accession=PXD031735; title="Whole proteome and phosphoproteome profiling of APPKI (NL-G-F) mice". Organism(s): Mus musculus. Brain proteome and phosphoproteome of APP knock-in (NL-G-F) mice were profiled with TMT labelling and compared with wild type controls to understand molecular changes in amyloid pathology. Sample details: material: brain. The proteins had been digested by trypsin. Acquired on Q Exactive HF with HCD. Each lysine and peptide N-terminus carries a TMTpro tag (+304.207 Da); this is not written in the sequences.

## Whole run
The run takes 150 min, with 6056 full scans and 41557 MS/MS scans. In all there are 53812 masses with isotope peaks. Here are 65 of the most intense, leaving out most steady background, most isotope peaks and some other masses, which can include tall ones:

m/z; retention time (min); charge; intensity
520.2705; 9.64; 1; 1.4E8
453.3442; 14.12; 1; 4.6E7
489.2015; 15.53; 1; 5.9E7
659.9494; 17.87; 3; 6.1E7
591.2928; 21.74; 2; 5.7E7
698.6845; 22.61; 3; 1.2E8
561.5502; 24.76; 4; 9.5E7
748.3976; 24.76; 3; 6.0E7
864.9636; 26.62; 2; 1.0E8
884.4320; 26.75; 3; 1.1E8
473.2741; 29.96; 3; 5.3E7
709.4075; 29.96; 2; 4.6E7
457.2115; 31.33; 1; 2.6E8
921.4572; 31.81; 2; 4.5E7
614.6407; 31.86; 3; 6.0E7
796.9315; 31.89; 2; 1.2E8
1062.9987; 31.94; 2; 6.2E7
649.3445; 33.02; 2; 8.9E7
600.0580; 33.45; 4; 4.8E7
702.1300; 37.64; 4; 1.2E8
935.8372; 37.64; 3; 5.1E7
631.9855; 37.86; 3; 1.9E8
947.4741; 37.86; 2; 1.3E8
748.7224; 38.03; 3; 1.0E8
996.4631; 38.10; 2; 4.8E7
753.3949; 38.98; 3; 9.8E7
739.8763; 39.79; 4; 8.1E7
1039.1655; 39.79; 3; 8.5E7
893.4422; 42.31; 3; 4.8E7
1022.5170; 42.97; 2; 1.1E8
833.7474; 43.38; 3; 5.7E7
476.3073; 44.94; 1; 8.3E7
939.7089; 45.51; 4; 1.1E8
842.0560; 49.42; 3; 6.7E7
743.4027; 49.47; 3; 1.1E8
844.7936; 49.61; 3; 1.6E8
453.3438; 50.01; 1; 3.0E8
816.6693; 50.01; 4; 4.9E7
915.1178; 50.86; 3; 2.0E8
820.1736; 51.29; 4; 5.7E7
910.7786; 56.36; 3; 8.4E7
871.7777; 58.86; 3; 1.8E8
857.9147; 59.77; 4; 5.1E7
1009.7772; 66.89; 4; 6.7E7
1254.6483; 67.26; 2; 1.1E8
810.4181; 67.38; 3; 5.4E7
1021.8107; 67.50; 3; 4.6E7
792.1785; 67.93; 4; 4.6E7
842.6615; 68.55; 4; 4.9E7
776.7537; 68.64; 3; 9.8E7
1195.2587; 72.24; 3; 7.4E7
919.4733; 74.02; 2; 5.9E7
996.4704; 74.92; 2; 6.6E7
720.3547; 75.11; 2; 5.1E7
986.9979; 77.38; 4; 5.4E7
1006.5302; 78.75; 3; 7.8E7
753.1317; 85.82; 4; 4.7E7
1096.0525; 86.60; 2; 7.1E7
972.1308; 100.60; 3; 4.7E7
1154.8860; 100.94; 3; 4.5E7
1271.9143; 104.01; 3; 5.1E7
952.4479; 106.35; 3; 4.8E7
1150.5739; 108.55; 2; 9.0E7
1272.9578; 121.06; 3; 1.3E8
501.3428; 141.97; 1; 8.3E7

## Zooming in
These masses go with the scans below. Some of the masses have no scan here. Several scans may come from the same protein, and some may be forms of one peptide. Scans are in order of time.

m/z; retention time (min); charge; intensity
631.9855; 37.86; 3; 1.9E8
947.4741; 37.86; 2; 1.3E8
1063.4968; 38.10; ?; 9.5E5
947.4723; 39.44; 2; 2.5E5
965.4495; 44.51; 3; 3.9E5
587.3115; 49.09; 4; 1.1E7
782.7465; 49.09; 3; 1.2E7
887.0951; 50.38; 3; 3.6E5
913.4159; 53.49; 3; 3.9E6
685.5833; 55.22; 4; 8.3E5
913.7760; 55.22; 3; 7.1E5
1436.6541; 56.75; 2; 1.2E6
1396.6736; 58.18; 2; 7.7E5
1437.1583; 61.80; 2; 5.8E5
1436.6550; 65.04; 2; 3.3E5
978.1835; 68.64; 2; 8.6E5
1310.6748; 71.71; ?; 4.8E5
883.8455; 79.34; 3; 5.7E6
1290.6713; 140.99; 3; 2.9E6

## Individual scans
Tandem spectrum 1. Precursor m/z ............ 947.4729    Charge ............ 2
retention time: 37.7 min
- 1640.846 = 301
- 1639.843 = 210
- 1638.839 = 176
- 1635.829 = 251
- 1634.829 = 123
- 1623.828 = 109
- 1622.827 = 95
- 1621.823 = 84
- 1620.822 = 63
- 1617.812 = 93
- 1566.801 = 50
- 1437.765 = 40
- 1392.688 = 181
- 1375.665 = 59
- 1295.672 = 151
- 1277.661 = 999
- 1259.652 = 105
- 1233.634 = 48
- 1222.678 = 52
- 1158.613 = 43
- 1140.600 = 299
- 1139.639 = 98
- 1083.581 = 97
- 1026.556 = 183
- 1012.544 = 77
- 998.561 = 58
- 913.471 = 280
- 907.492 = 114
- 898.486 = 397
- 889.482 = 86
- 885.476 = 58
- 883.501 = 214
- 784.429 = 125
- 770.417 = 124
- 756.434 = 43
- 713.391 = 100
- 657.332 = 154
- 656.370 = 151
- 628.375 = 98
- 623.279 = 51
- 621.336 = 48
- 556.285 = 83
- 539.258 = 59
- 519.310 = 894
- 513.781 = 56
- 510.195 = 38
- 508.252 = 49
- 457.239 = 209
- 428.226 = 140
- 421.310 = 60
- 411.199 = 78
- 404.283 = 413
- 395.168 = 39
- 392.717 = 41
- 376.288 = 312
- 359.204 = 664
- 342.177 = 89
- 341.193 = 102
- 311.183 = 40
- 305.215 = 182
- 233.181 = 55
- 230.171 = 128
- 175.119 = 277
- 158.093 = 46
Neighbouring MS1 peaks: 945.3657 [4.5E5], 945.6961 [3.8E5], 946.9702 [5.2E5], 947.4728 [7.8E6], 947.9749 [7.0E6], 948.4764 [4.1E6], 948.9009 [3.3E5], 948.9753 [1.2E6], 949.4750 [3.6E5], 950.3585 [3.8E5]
Fragment ions: 158.093 y1-NH3, 175.119 y1, 305.215 intact tag, 341.193 y3-H2O, 342.177 y3-NH3, 359.204 y3, 376.288 a1, 395.168 internal-HGAE, 404.283 b1, 428.226 y4-H3PO4, 510.195 internal-ITQS[Phospho], 513.781 b7++, 519.310 b2, 556.285 y5-H3PO4, 628.375 a3, 656.370 b3, 657.332 y6-H3PO4, 713.391 b4, 756.434 a5, 770.417 y7-H3PO4, 784.429 b5, 883.501 y8-H3PO4, 885.476 a6, 898.486 p-H3PO4++, 913.471 b6, 998.561 a7, 1012.544 y9-H3PO4, 1026.556 b7, 1083.581 y10-H3PO4, 1139.639 b8, 1140.600 y11-H3PO4, 1222.678 b9-H2O, 1277.661 y12-H3PO4, 1392.688 y13-H3PO4, 1437.765 b11-H3PO4
Best candidate: VDHGAEIITQS[Phospho]PSR (99%)
From: Microtubule-associated protein 2 (Map2, P20357)

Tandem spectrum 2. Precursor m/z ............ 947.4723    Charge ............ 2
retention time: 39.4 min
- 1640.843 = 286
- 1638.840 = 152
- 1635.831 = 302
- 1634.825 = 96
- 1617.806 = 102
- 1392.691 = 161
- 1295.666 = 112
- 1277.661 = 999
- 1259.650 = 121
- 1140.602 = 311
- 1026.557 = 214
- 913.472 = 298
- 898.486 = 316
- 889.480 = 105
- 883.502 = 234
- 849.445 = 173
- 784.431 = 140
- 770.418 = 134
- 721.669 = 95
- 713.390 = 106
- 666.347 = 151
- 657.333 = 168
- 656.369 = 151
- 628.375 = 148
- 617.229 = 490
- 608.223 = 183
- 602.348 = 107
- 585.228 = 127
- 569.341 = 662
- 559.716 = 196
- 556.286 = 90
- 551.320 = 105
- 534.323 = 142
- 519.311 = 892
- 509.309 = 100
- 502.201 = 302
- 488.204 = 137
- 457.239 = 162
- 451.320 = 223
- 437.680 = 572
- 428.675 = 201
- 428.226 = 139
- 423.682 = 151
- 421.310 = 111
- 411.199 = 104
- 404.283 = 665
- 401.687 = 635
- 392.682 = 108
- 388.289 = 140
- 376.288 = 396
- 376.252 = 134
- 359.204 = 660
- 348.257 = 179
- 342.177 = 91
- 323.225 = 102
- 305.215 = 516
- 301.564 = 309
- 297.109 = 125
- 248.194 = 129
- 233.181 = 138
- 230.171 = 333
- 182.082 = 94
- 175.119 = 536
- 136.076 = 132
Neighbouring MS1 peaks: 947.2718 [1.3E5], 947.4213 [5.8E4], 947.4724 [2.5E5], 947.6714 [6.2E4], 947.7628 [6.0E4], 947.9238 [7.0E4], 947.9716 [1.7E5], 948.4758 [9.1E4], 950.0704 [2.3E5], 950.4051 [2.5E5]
The same precursor as scan 1, but 2 min later. Shared peaks include that scan's b2, b3, b4, b5, b6, b7, y1 and y3.
Fragment ions: 175.119 y1, 305.215 intact tag, 342.177 y3-NH3, 359.204 y3, 376.288 a1, 404.283 b1, 428.226 y4-H3PO4, 519.311 b2, 556.286 y5-H3PO4, 628.375 a3, 656.369 b3, 657.333 y6-H3PO4, 713.390 b4, 770.418 y7-H3PO4, 784.431 b5, 883.502 y8-H3PO4, 898.486 p-H3PO4++, 913.472 b6, 1026.557 b7, 1140.602 y11-H3PO4, 1277.661 y12-H3PO4, 1392.691 y13-H3PO4
Best candidate: VDHGAEIITQS[Phospho]PSR (98%)
From: Microtubule-associated protein 2 (Map2, P20357)

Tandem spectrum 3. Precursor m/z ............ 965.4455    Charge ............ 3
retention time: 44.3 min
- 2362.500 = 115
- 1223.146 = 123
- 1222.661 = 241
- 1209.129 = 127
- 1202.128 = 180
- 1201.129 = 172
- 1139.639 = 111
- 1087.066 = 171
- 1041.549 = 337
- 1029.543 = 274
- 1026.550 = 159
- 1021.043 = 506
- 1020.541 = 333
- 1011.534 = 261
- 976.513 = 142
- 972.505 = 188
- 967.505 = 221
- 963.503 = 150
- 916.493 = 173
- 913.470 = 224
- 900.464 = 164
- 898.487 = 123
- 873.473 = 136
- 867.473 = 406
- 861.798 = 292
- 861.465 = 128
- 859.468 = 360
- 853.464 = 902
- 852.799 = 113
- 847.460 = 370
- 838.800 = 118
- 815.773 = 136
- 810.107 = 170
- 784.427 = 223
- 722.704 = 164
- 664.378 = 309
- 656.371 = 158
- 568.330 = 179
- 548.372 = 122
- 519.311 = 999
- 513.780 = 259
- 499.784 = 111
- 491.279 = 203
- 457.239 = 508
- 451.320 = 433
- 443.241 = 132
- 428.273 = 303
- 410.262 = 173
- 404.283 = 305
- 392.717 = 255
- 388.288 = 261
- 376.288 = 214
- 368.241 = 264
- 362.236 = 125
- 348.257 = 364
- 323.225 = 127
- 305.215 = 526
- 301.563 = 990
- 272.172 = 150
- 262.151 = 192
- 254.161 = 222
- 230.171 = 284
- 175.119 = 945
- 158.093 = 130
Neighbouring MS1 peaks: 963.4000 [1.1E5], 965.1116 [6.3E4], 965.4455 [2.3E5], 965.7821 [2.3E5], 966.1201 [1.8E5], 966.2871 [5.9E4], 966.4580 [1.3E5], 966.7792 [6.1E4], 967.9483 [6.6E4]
Fragment ions: 158.093 y1-NH3, 175.119 y1, 305.215 intact tag, 376.288 a1, 392.717 b5++, 404.283 b1, 410.262 y3-H2O, 428.273 y3, 457.239 b6++, 513.780 b7++, 519.311 b2, 568.330 y5-H3PO4, 656.371 b3, 784.427 b5, 913.470 b6, 1026.550 b7, 1139.639 b8
Best candidate: VDHGAEIITQS[Phospho]PS[Phospho]RSSVAS[Phospho]PRR (15%); else VDHGAEIITQSPSRS[Phospho]S[Phospho]VAS[Phospho]PRR (15%); else VDHGAEIITQS[Phospho]PSRS[Phospho]SVAS[Phospho]PRR (15%); else VDHGAEIITQS[Phospho]PSRSS[Phospho]VAS[Phospho]PRR (10%); else anything else (45%)
From: Microtubule-associated protein 2 (Map2, P20357), if the peptide is right

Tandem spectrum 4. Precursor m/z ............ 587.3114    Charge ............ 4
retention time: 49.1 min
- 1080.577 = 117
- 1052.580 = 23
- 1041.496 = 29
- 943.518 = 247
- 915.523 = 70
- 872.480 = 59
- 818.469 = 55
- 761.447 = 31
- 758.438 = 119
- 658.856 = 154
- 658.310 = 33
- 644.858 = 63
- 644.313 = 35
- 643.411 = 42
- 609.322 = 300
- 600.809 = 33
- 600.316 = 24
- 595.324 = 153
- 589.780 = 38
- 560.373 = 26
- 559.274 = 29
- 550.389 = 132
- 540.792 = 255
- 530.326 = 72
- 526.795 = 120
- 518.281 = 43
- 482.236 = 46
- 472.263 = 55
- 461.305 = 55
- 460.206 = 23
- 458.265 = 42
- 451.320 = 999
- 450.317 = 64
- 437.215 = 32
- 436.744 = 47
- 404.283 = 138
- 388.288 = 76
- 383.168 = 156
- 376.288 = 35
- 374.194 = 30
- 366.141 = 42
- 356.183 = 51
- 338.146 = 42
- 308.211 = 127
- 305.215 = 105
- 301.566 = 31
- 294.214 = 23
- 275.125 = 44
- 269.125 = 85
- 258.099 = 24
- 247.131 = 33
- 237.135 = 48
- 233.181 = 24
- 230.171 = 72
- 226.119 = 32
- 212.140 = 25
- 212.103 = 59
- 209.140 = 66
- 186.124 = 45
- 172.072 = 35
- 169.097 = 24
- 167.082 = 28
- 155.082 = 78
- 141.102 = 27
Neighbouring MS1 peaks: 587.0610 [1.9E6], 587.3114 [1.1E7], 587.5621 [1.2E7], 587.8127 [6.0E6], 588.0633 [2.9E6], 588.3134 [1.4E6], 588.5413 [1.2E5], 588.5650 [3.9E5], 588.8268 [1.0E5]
Fragment ions: 155.082 internal-PG, 172.072 internal-GN, 209.140 internal-HV-CO, 212.103 internal-PGG, 237.135 internal-HV, 247.131 internal-HH-CO, 269.125 internal-PGGG, 275.125 internal-HH, 305.215 intact tag, 374.194 internal-HHV, 376.288 a1, 383.168 internal-PGGGN, 404.283 b1, 451.320 y1, 458.265 y7-NH3++, 460.206 internal-NAHH, 461.305 b2, 482.236 internal-PGGGNV, 530.326 b3-H3PO4, 540.792 b8-H3PO4++, 550.389 y2, 589.780 b8++, 609.322 b9-H3PO4++, 643.411 b4-H3PO4, 644.858 y10-NH3++, 658.310 b9++, 658.856 b10-H3PO4++, 758.438 b5-H3PO4, 761.447 y5-NH3, 818.469 y6-NH3, 872.480 b6-H3PO4, 915.523 y7-NH3, 943.518 b7-H3PO4, 1041.496 b7, 1080.577 b8-H3PO4
Best candidate: VGS[Phospho]LDNAHHVPGGGNVK (99%)
From: Microtubule-associated protein 2 (Map2, P20357)

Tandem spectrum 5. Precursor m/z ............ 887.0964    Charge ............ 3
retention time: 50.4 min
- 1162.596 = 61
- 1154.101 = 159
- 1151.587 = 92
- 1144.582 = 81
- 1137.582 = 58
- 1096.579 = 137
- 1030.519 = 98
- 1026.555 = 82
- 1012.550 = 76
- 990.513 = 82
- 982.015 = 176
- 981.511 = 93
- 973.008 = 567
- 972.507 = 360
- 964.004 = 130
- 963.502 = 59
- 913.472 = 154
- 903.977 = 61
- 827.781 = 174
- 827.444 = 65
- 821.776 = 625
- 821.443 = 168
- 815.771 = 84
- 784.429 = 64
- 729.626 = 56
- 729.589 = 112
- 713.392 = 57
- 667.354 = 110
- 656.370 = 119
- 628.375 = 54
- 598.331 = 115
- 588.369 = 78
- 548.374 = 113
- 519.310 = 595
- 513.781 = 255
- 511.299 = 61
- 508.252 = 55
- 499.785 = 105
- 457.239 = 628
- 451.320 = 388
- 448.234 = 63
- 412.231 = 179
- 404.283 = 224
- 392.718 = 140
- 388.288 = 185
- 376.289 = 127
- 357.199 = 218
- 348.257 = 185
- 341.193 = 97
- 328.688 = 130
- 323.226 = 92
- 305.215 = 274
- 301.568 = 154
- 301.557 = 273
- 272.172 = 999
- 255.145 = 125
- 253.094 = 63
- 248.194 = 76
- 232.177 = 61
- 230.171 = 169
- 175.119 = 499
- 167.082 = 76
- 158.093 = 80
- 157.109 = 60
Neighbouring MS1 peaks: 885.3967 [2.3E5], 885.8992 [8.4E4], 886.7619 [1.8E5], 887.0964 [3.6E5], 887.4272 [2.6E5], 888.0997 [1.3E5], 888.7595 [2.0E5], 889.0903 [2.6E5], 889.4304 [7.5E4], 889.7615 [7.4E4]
Fragment ions: 157.109 y1-H2O, 158.093 y1-NH3, 175.119 y1, 253.094 internal-DH, 255.145 y2-NH3, 272.172 y2, 305.215 intact tag, 328.688 b3++, 341.193 y3-H3PO4, 357.199 b4++, 376.289 a1, 392.718 b5++, 404.283 b1, 412.231 y4-H3PO4, 448.234 b6-H2O++, 457.239 b6++, 511.299 y5-H3PO4, 513.781 b7++, 519.310 b2, 598.331 y6-H3PO4, 628.375 a3, 656.370 b3, 713.392 b4, 784.429 b5, 913.472 b6, 1026.555 b7
Best candidate: VDHGAEIITQS[Phospho]PSRSSVAS[Phospho]PR via the M+1 peak (35%); else VDHGAEIITQSPSRS[Phospho]SVAS[Phospho]PR via the M+1 peak (25%); else VDHGAEIITQSPS[Phospho]RSSVAS[Phospho]PR via the M+1 peak (20%); else VDHGAEIIT[Phospho]QSPSRSSVAS[Phospho]PR via the M+1 peak (10%)
From: Microtubule-associated protein 2 (Map2, P20357)

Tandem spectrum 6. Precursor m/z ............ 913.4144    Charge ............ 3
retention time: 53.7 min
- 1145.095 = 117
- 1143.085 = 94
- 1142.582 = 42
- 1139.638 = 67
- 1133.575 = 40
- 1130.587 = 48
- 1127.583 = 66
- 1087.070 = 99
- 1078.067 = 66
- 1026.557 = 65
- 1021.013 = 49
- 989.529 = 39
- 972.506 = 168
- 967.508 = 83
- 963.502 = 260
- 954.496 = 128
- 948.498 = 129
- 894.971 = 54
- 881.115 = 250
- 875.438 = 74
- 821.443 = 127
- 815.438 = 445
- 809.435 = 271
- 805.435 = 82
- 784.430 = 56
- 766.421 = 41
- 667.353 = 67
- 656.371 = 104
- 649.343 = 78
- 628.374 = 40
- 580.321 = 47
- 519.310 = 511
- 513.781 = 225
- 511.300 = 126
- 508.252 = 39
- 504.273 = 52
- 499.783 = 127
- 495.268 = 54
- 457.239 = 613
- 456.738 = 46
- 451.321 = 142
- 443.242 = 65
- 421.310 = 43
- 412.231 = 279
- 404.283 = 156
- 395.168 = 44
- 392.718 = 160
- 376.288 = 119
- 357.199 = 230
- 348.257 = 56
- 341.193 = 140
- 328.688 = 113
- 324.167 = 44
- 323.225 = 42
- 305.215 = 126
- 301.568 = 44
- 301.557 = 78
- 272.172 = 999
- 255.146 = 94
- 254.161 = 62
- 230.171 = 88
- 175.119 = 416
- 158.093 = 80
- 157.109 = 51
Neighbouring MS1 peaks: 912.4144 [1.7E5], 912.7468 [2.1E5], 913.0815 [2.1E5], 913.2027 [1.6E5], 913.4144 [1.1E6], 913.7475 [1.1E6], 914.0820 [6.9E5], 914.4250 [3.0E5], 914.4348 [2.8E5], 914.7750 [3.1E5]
Fragment ions: 157.109 y1-H2O, 158.093 y1-NH3, 175.119 y1, 254.161 y2-H2O, 255.146 y2-NH3, 272.172 y2, 305.215 intact tag, 328.688 b3++, 341.193 y3-H3PO4, 357.199 b4++, 376.288 a1, 392.718 b5++, 395.168 internal-HGAE, 404.283 b1, 412.231 y4-H3PO4, 457.239 b6++, 511.300 y5-H3PO4, 513.781 b7++, 519.310 b2, 628.374 a3, 656.371 b3, 766.421 b5-H2O, 784.430 b5, 1026.557 b7, 1139.638 b8
Best candidate: VDHGAEIITQS[Phospho]PS[Phospho]RSSVAS[Phospho]PR (20%); else VDHGAEIITQS[Phospho]PSRSS[Phospho]VAS[Phospho]PR (15%); else VDHGAEIITQS[Phospho]PSRS[Phospho]SVAS[Phospho]PR (15%); else VDHGAEIITQSPS[Phospho]RSS[Phospho]VAS[Phospho]PR (10%); else anything else (40%)
From: Microtubule-associated protein 2 (Map2, P20357), if the peptide is right

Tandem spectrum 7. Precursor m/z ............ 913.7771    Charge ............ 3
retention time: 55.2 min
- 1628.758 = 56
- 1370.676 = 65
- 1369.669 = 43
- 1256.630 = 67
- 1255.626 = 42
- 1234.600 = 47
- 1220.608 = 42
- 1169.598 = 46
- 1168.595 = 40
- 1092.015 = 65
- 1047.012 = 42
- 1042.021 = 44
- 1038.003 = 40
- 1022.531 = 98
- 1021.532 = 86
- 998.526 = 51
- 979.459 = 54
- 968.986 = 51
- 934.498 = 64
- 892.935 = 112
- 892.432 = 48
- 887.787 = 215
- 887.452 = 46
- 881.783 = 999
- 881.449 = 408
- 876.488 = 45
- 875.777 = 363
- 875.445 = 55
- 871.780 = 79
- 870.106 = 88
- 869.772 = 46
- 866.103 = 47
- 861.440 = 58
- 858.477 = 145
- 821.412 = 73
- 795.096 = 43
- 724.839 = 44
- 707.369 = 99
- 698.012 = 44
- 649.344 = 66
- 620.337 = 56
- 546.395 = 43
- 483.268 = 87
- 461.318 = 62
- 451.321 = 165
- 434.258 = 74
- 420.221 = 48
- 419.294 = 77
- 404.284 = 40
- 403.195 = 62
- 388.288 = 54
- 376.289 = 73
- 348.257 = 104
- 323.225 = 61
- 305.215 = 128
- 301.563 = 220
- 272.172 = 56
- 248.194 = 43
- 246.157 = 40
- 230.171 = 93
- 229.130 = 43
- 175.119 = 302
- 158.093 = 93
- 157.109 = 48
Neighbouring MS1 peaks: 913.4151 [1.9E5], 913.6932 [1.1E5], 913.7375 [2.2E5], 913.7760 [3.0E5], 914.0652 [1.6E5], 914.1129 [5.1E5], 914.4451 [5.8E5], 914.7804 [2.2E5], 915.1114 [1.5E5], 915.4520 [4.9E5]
Fragment ions: 157.109 y1-H2O, 158.093 y1-NH3, 175.119 y1, 229.130 y2-NH3, 246.157 y2, 305.215 intact tag, 403.195 y4-NH3, 420.221 y4, 461.318 b1, 620.337 y6, 707.369 y7, 821.412 y8, 858.477 b6-H3PO4, 892.432 y16++, 934.498 y9, 1021.532 y10, 1022.531 y10 isotope, 1168.595 y11, 1169.598 y11 isotope, 1255.626 y12, 1369.669 y13, 1370.676 y13 isotope
Best candidate: RGVS[Phospho]GDREENSFSLNSSISSAR (98%)
From: Microtubule-associated protein 2 (Map2, P20357)

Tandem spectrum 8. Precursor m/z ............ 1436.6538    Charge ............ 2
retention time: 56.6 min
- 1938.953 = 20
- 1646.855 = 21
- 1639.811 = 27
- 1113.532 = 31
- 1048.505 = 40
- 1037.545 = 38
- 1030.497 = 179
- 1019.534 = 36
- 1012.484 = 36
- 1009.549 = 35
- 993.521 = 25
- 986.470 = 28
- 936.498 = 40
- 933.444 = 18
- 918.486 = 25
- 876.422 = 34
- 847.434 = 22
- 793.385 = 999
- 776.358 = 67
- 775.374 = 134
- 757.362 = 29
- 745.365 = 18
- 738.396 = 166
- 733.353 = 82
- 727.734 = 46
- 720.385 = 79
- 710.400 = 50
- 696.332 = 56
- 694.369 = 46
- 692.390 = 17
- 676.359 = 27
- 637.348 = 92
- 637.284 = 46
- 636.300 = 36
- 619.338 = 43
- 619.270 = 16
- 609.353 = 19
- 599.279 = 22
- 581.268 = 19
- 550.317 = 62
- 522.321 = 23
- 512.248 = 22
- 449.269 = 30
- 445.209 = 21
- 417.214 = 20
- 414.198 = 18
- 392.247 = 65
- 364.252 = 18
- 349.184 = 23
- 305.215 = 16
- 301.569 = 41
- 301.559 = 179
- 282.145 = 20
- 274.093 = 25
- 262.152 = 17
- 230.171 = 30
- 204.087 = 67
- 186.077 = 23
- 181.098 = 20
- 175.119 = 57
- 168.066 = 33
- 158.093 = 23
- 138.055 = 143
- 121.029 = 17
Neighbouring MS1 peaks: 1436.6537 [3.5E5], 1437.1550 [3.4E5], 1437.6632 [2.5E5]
Fragment ions: 158.093 y1-NH3, 175.119 y1, 262.152 y2, 282.145 internal-PPS, 305.215 intact tag, 349.184 y3, 364.252 a1, 392.247 b1, 414.198 internal-PGSTA, 445.209 internal-PPSY, 449.269 b2, 512.248 y4, 522.321 a3, 550.317 b3, 581.268 y5-H2O, 599.279 y5, 609.353 a4, 619.270 internal-PPSYSS, 619.338 b4-H2O, 637.348 b4, 696.332 y6, 710.400 a5, 720.385 b5-H2O, 738.396 b5, 775.374 y7-H2O, 776.358 y7-NH3, 793.385 y7, 876.422 y8-H3PO4, 918.486 b7-H2O, 933.444 y9-H3PO4, 936.498 b7, 1009.549 a8, 1019.534 b8-H2O, 1030.497 y10-H3PO4, 1037.545 b8, 1646.855 b15-H3PO4
Best candidate: SGTSTPTTPGSTAIT[Phospho]PGT[Phospho]PPSYSSR (70%); else SGTSTPTTPGS[Phospho]TAITPGT[Phospho]PPSYSSR (15%); else SGTSTPTTPGST[Phospho]AITPGT[Phospho]PPSYSSR (10%)
From: Microtubule-associated protein 2 (Map2, P20357)

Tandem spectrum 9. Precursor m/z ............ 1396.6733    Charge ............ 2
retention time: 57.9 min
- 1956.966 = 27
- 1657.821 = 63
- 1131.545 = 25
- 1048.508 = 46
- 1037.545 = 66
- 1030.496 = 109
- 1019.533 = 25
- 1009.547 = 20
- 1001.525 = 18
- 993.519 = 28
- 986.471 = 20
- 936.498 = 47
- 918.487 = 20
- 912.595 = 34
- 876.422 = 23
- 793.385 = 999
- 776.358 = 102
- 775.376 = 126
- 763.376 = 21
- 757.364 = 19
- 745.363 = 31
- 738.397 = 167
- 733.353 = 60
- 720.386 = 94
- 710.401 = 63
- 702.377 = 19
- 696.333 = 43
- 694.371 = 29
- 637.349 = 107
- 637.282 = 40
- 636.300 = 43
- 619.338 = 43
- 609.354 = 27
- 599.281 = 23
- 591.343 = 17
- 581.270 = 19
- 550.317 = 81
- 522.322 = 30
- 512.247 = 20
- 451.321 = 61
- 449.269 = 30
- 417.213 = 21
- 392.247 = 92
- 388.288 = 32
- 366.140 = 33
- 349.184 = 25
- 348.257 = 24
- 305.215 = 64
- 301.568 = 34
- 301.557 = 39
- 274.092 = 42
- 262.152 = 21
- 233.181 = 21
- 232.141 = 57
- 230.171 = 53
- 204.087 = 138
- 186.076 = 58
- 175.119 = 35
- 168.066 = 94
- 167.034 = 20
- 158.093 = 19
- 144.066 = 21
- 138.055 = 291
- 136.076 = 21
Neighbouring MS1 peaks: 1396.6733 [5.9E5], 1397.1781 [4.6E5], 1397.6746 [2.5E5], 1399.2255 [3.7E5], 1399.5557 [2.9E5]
Fragment ions: 136.076 Y immonium, 158.093 y1-NH3, 175.119 y1, 262.152 y2, 305.215 intact tag, 349.184 y3, 392.247 b1, 449.269 b2, 512.247 y4, 522.322 a3, 550.317 b3, 581.270 y5-H2O, 599.281 y5, 609.354 a4, 619.338 b4-H2O, 637.349 b4, 696.333 y6, 710.401 a5, 720.386 b5-H2O, 738.397 b5, 775.376 y7-H2O, 776.358 y7-NH3, 793.385 y7, 876.422 y8-H2O, 918.487 b7-H2O, 936.498 b7, 1009.547 a8, 1019.533 b8-H2O, 1030.496 y10-H2O, 1037.545 b8, 1048.508 y10, 1131.545 y11-H3PO4, 1657.821 y17-H3PO4, 1956.966 y20-H3PO4
Best candidate: SGTSTPTTPGSTAIT[Phospho]PGTPPSYSSR (55%); else SGTSTPTTPGSTAITPGT[Phospho]PPSYSSR (35%)
From: Microtubule-associated protein 2 (Map2, P20357)

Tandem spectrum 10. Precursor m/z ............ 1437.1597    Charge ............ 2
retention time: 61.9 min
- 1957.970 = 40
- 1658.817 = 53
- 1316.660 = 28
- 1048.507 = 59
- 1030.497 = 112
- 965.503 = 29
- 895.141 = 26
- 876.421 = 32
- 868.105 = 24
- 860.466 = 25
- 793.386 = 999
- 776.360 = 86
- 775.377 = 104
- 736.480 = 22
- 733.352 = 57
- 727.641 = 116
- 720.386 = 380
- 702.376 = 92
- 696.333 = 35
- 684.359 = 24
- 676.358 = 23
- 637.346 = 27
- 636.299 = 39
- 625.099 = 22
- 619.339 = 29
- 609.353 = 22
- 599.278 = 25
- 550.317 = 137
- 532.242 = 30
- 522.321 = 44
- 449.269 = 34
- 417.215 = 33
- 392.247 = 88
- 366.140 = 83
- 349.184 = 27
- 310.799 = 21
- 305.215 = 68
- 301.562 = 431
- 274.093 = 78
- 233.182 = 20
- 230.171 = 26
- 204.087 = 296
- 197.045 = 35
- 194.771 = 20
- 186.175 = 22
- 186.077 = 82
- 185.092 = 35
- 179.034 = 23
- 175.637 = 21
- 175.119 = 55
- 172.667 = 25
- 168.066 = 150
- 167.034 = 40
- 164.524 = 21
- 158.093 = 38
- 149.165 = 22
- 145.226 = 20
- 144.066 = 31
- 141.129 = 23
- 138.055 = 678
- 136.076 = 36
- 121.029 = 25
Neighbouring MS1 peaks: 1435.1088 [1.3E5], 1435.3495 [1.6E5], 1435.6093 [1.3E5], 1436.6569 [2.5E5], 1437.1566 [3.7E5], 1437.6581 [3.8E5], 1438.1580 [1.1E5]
Fragment ions: 136.076 Y immonium, 158.093 y1-NH3, 175.119 y1, 185.092 internal-PS, 305.215 intact tag, 349.184 y3, 366.140 internal-AIT[Phospho], 392.247 b1, 449.269 b2, 522.321 a3, 532.242 internal-PPSYS, 550.317 b3, 599.278 y5, 609.353 a4, 619.339 b4-H2O, 637.346 b4, 696.333 y6, 720.386 b5-H3PO4, 775.377 y7-H2O, 776.360 y7-NH3, 793.386 y7, 876.421 y8-H2O, 1030.497 y10-H2O, 1048.507 y10
Best candidate: SGTST[Phospho]PTTPGSTAIT[Phospho]PGTPPSYSSR via the M+1 peak (25%); else SGTST[Phospho]PTT[Phospho]PGSTAITPGTPPSYSSR via the M+1 peak (15%); else SGTST[Phospho]PTTPGSTAITPGT[Phospho]PPSYSSR via the M+1 peak (15%); else SGTST[Phospho]PT[Phospho]TPGSTAITPGTPPSYSSR via the M+1 peak (5%); else anything else (40%)
From: Microtubule-associated protein 2 (Map2, P20357), if the peptide is right

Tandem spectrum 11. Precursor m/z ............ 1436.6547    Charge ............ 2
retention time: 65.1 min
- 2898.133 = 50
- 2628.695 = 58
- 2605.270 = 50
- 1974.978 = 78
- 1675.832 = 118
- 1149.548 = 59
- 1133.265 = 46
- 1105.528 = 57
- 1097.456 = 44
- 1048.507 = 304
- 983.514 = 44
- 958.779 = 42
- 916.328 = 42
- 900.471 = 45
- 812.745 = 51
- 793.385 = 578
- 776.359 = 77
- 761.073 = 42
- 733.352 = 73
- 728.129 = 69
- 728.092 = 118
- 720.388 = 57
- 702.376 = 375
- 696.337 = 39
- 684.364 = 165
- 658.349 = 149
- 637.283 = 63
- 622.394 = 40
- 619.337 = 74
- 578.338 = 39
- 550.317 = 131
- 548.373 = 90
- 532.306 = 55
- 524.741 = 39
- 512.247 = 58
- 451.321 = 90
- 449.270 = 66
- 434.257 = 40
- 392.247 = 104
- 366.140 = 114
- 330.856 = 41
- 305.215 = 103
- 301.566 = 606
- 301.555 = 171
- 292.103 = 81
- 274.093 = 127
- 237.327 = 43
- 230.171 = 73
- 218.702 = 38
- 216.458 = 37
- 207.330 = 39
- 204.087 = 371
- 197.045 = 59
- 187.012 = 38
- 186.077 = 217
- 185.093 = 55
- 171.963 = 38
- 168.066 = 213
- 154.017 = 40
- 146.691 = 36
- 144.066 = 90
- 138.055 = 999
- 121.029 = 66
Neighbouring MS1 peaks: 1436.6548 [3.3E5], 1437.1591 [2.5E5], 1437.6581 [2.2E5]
Fragment ions: 305.215 intact tag, 392.247 b1, 449.270 b2, 512.247 y4, 532.306 b3-H2O, 550.317 b3, 619.337 b4-H3PO4, 696.337 y6, 720.388 b5-H3PO4, 776.359 y7-NH3, 793.385 y7, 1048.507 y10, 1149.548 y11, 1675.832 y17
Best candidate: SGTS[Phospho]TPTT[Phospho]PGSTAITPGTPPSYSSR (30%); else SGTST[Phospho]PTT[Phospho]PGSTAITPGTPPSYSSR (25%); else SGTS[Phospho]T[Phospho]PTTPGSTAITPGTPPSYSSR (10%); else SGTS[Phospho]TPT[Phospho]TPGSTAITPGTPPSYSSR (5%); else anything else (30%)
From: Microtubule-associated protein 2 (Map2, P20357), if the peptide is right

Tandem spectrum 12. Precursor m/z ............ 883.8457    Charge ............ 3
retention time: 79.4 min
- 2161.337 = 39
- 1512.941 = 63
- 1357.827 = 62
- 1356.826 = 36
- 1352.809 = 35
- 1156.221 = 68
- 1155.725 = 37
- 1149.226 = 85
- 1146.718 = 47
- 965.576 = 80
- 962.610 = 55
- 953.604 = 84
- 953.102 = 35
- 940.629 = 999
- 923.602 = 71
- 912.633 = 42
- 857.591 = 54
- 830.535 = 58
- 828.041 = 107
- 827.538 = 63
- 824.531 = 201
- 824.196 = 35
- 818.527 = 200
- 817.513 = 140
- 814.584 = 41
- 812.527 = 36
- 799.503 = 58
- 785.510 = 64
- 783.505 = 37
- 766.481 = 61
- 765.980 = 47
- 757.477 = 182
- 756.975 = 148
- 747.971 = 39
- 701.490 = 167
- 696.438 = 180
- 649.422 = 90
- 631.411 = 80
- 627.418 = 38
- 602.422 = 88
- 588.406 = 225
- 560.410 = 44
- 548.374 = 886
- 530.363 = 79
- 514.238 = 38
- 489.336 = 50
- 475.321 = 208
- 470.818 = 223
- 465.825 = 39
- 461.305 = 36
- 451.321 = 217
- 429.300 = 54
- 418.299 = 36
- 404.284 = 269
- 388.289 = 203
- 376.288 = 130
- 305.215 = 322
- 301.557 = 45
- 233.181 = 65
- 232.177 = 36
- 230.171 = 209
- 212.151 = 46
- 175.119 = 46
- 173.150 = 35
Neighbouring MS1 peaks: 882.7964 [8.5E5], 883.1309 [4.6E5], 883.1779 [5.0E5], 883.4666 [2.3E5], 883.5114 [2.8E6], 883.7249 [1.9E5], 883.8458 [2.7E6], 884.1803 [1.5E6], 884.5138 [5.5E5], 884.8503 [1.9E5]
Fragment ions: 305.215 intact tag, 376.288 a1, 404.284 b1, 429.300 b5++, 451.321 y1, 470.818 b6-H3PO4++, 475.321 b2, 530.363 y2-H2O, 548.374 y2, 560.410 a3, 588.406 b3, 627.418 internal-PPK, 631.411 y3-H2O, 649.422 y3, 701.490 b4, 756.975 y9-H3PO4++, 757.477 y9-H3PO4++ isotope, 799.503 y5-H2O, 817.513 y5, 857.591 b5, 940.629 b6-H3PO4, 1512.941 y9-H3PO4
Best candidate: VAIIRT[Phospho]PPKS[Phospho]PATPK via the M+1 peak (90%); else VAIIRT[Phospho]PPKSPAT[Phospho]PK via the M+1 peak (5%)
From: Microtubule-associated protein 2 (Map2, P20357)

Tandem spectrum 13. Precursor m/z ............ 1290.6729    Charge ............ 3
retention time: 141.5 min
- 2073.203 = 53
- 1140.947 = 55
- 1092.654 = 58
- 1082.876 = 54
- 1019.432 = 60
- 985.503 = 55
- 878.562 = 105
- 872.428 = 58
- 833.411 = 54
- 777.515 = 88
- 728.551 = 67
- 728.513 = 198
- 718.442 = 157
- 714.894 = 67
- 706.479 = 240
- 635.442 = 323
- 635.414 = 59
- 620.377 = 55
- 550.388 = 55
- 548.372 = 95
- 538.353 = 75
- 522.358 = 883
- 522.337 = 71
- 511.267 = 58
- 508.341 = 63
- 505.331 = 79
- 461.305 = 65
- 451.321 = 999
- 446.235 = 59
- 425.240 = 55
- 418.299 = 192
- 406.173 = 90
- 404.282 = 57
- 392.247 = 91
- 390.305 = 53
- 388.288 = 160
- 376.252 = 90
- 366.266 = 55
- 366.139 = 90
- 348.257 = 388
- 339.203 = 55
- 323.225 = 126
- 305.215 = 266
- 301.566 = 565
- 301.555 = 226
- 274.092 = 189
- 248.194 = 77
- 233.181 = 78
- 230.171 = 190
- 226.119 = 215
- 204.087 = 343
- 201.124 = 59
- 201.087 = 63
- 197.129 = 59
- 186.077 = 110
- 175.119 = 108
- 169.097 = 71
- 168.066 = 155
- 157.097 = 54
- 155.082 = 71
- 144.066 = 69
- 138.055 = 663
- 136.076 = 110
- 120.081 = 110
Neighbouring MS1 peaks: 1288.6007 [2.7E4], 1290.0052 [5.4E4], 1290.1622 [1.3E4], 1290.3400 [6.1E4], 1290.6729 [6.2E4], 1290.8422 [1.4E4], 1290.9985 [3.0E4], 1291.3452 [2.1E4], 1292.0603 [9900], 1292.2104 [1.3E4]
Fragment ions: 305.215 intact tag, 339.203 internal-PQL, 390.305 a1, 418.299 b1, 451.321 y1, 505.331 b2, 522.358 y2, 635.442 y3, 706.479 y4, 718.442 b4, 777.515 y5, 878.562 y6, 1092.654 y8
Best candidate: LSNVS[Phospho]SSGSINLLES[Phospho]PQLATLAEDVTAALAK via the M+2 peak (15%); else LSNVSS[Phospho]SGSINLLES[Phospho]PQLATLAEDVTAALAK via the M+2 peak (15%); else LSNVSSS[Phospho]GSINLLES[Phospho]PQLATLAEDVTAALAK via the M+2 peak (10%); else LSNVS[Phospho]SSGS[Phospho]INLLESPQLATLAEDVTAALAK via the M+2 peak (5%); else anything else (55%)
From: Microtubule-associated protein 2 (Map2, P20357), if the peptide is right

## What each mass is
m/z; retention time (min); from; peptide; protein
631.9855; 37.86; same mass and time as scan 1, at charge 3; VDHGAEIITQS[Phospho]PSR; Map2
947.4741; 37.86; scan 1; VDHGAEIITQS[Phospho]PSR; Map2
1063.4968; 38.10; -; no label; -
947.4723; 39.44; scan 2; VDHGAEIITQS[Phospho]PSR; Map2
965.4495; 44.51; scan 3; VDHGAEIITQS[Phospho]PS[Phospho]RSSVAS[Phospho]PRR (only a guess); Map2, if the peptide is right
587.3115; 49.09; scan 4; VGS[Phospho]LDNAHHVPGGGNVK; Map2
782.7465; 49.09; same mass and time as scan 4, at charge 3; VGS[Phospho]LDNAHHVPGGGNVK; Map2
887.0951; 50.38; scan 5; VDHGAEIITQS[Phospho]PSRSSVAS[Phospho]PR via the M+1 peak (site uncertain); Map2
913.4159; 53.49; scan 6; VDHGAEIITQS[Phospho]PS[Phospho]RSSVAS[Phospho]PR (only a guess); Map2, if the peptide is right
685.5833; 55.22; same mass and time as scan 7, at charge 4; RGVS[Phospho]GDREENSFSLNSSISSAR; Map2
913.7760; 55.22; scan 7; RGVS[Phospho]GDREENSFSLNSSISSAR; Map2
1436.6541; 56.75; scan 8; SGTSTPTTPGSTAIT[Phospho]PGT[Phospho]PPSYSSR (site uncertain); Map2
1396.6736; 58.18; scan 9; SGTSTPTTPGSTAIT[Phospho]PGTPPSYSSR (site uncertain); Map2
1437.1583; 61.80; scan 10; SGTST[Phospho]PTTPGSTAIT[Phospho]PGTPPSYSSR via the M+1 peak (only a guess); Map2, if the peptide is right
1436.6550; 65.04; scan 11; SGTS[Phospho]TPTT[Phospho]PGSTAITPGTPPSYSSR (only a guess); Map2, if the peptide is right
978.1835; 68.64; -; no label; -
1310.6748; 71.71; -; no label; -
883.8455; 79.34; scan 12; VAIIRT[Phospho]PPKS[Phospho]PATPK via the M+1 peak (site uncertain); Map2
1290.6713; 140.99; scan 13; LSNVS[Phospho]SSGSINLLES[Phospho]PQLATLAEDVTAALAK via the M+2 peak (only a guess); Map2, if the peptide is right

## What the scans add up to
- Scans 1, 2, 4, 5, 7, 8, 9 and 12: 6 peptides of Microtubule-associated protein 2 (Map2, P20357). These scans cover residues 1557-1578, 1592-1616, 1645-1659, 1741-1757 and 1773-1793 of its 1828 residues. Scans 3, 6, 10, 11 and 13 may belong here too.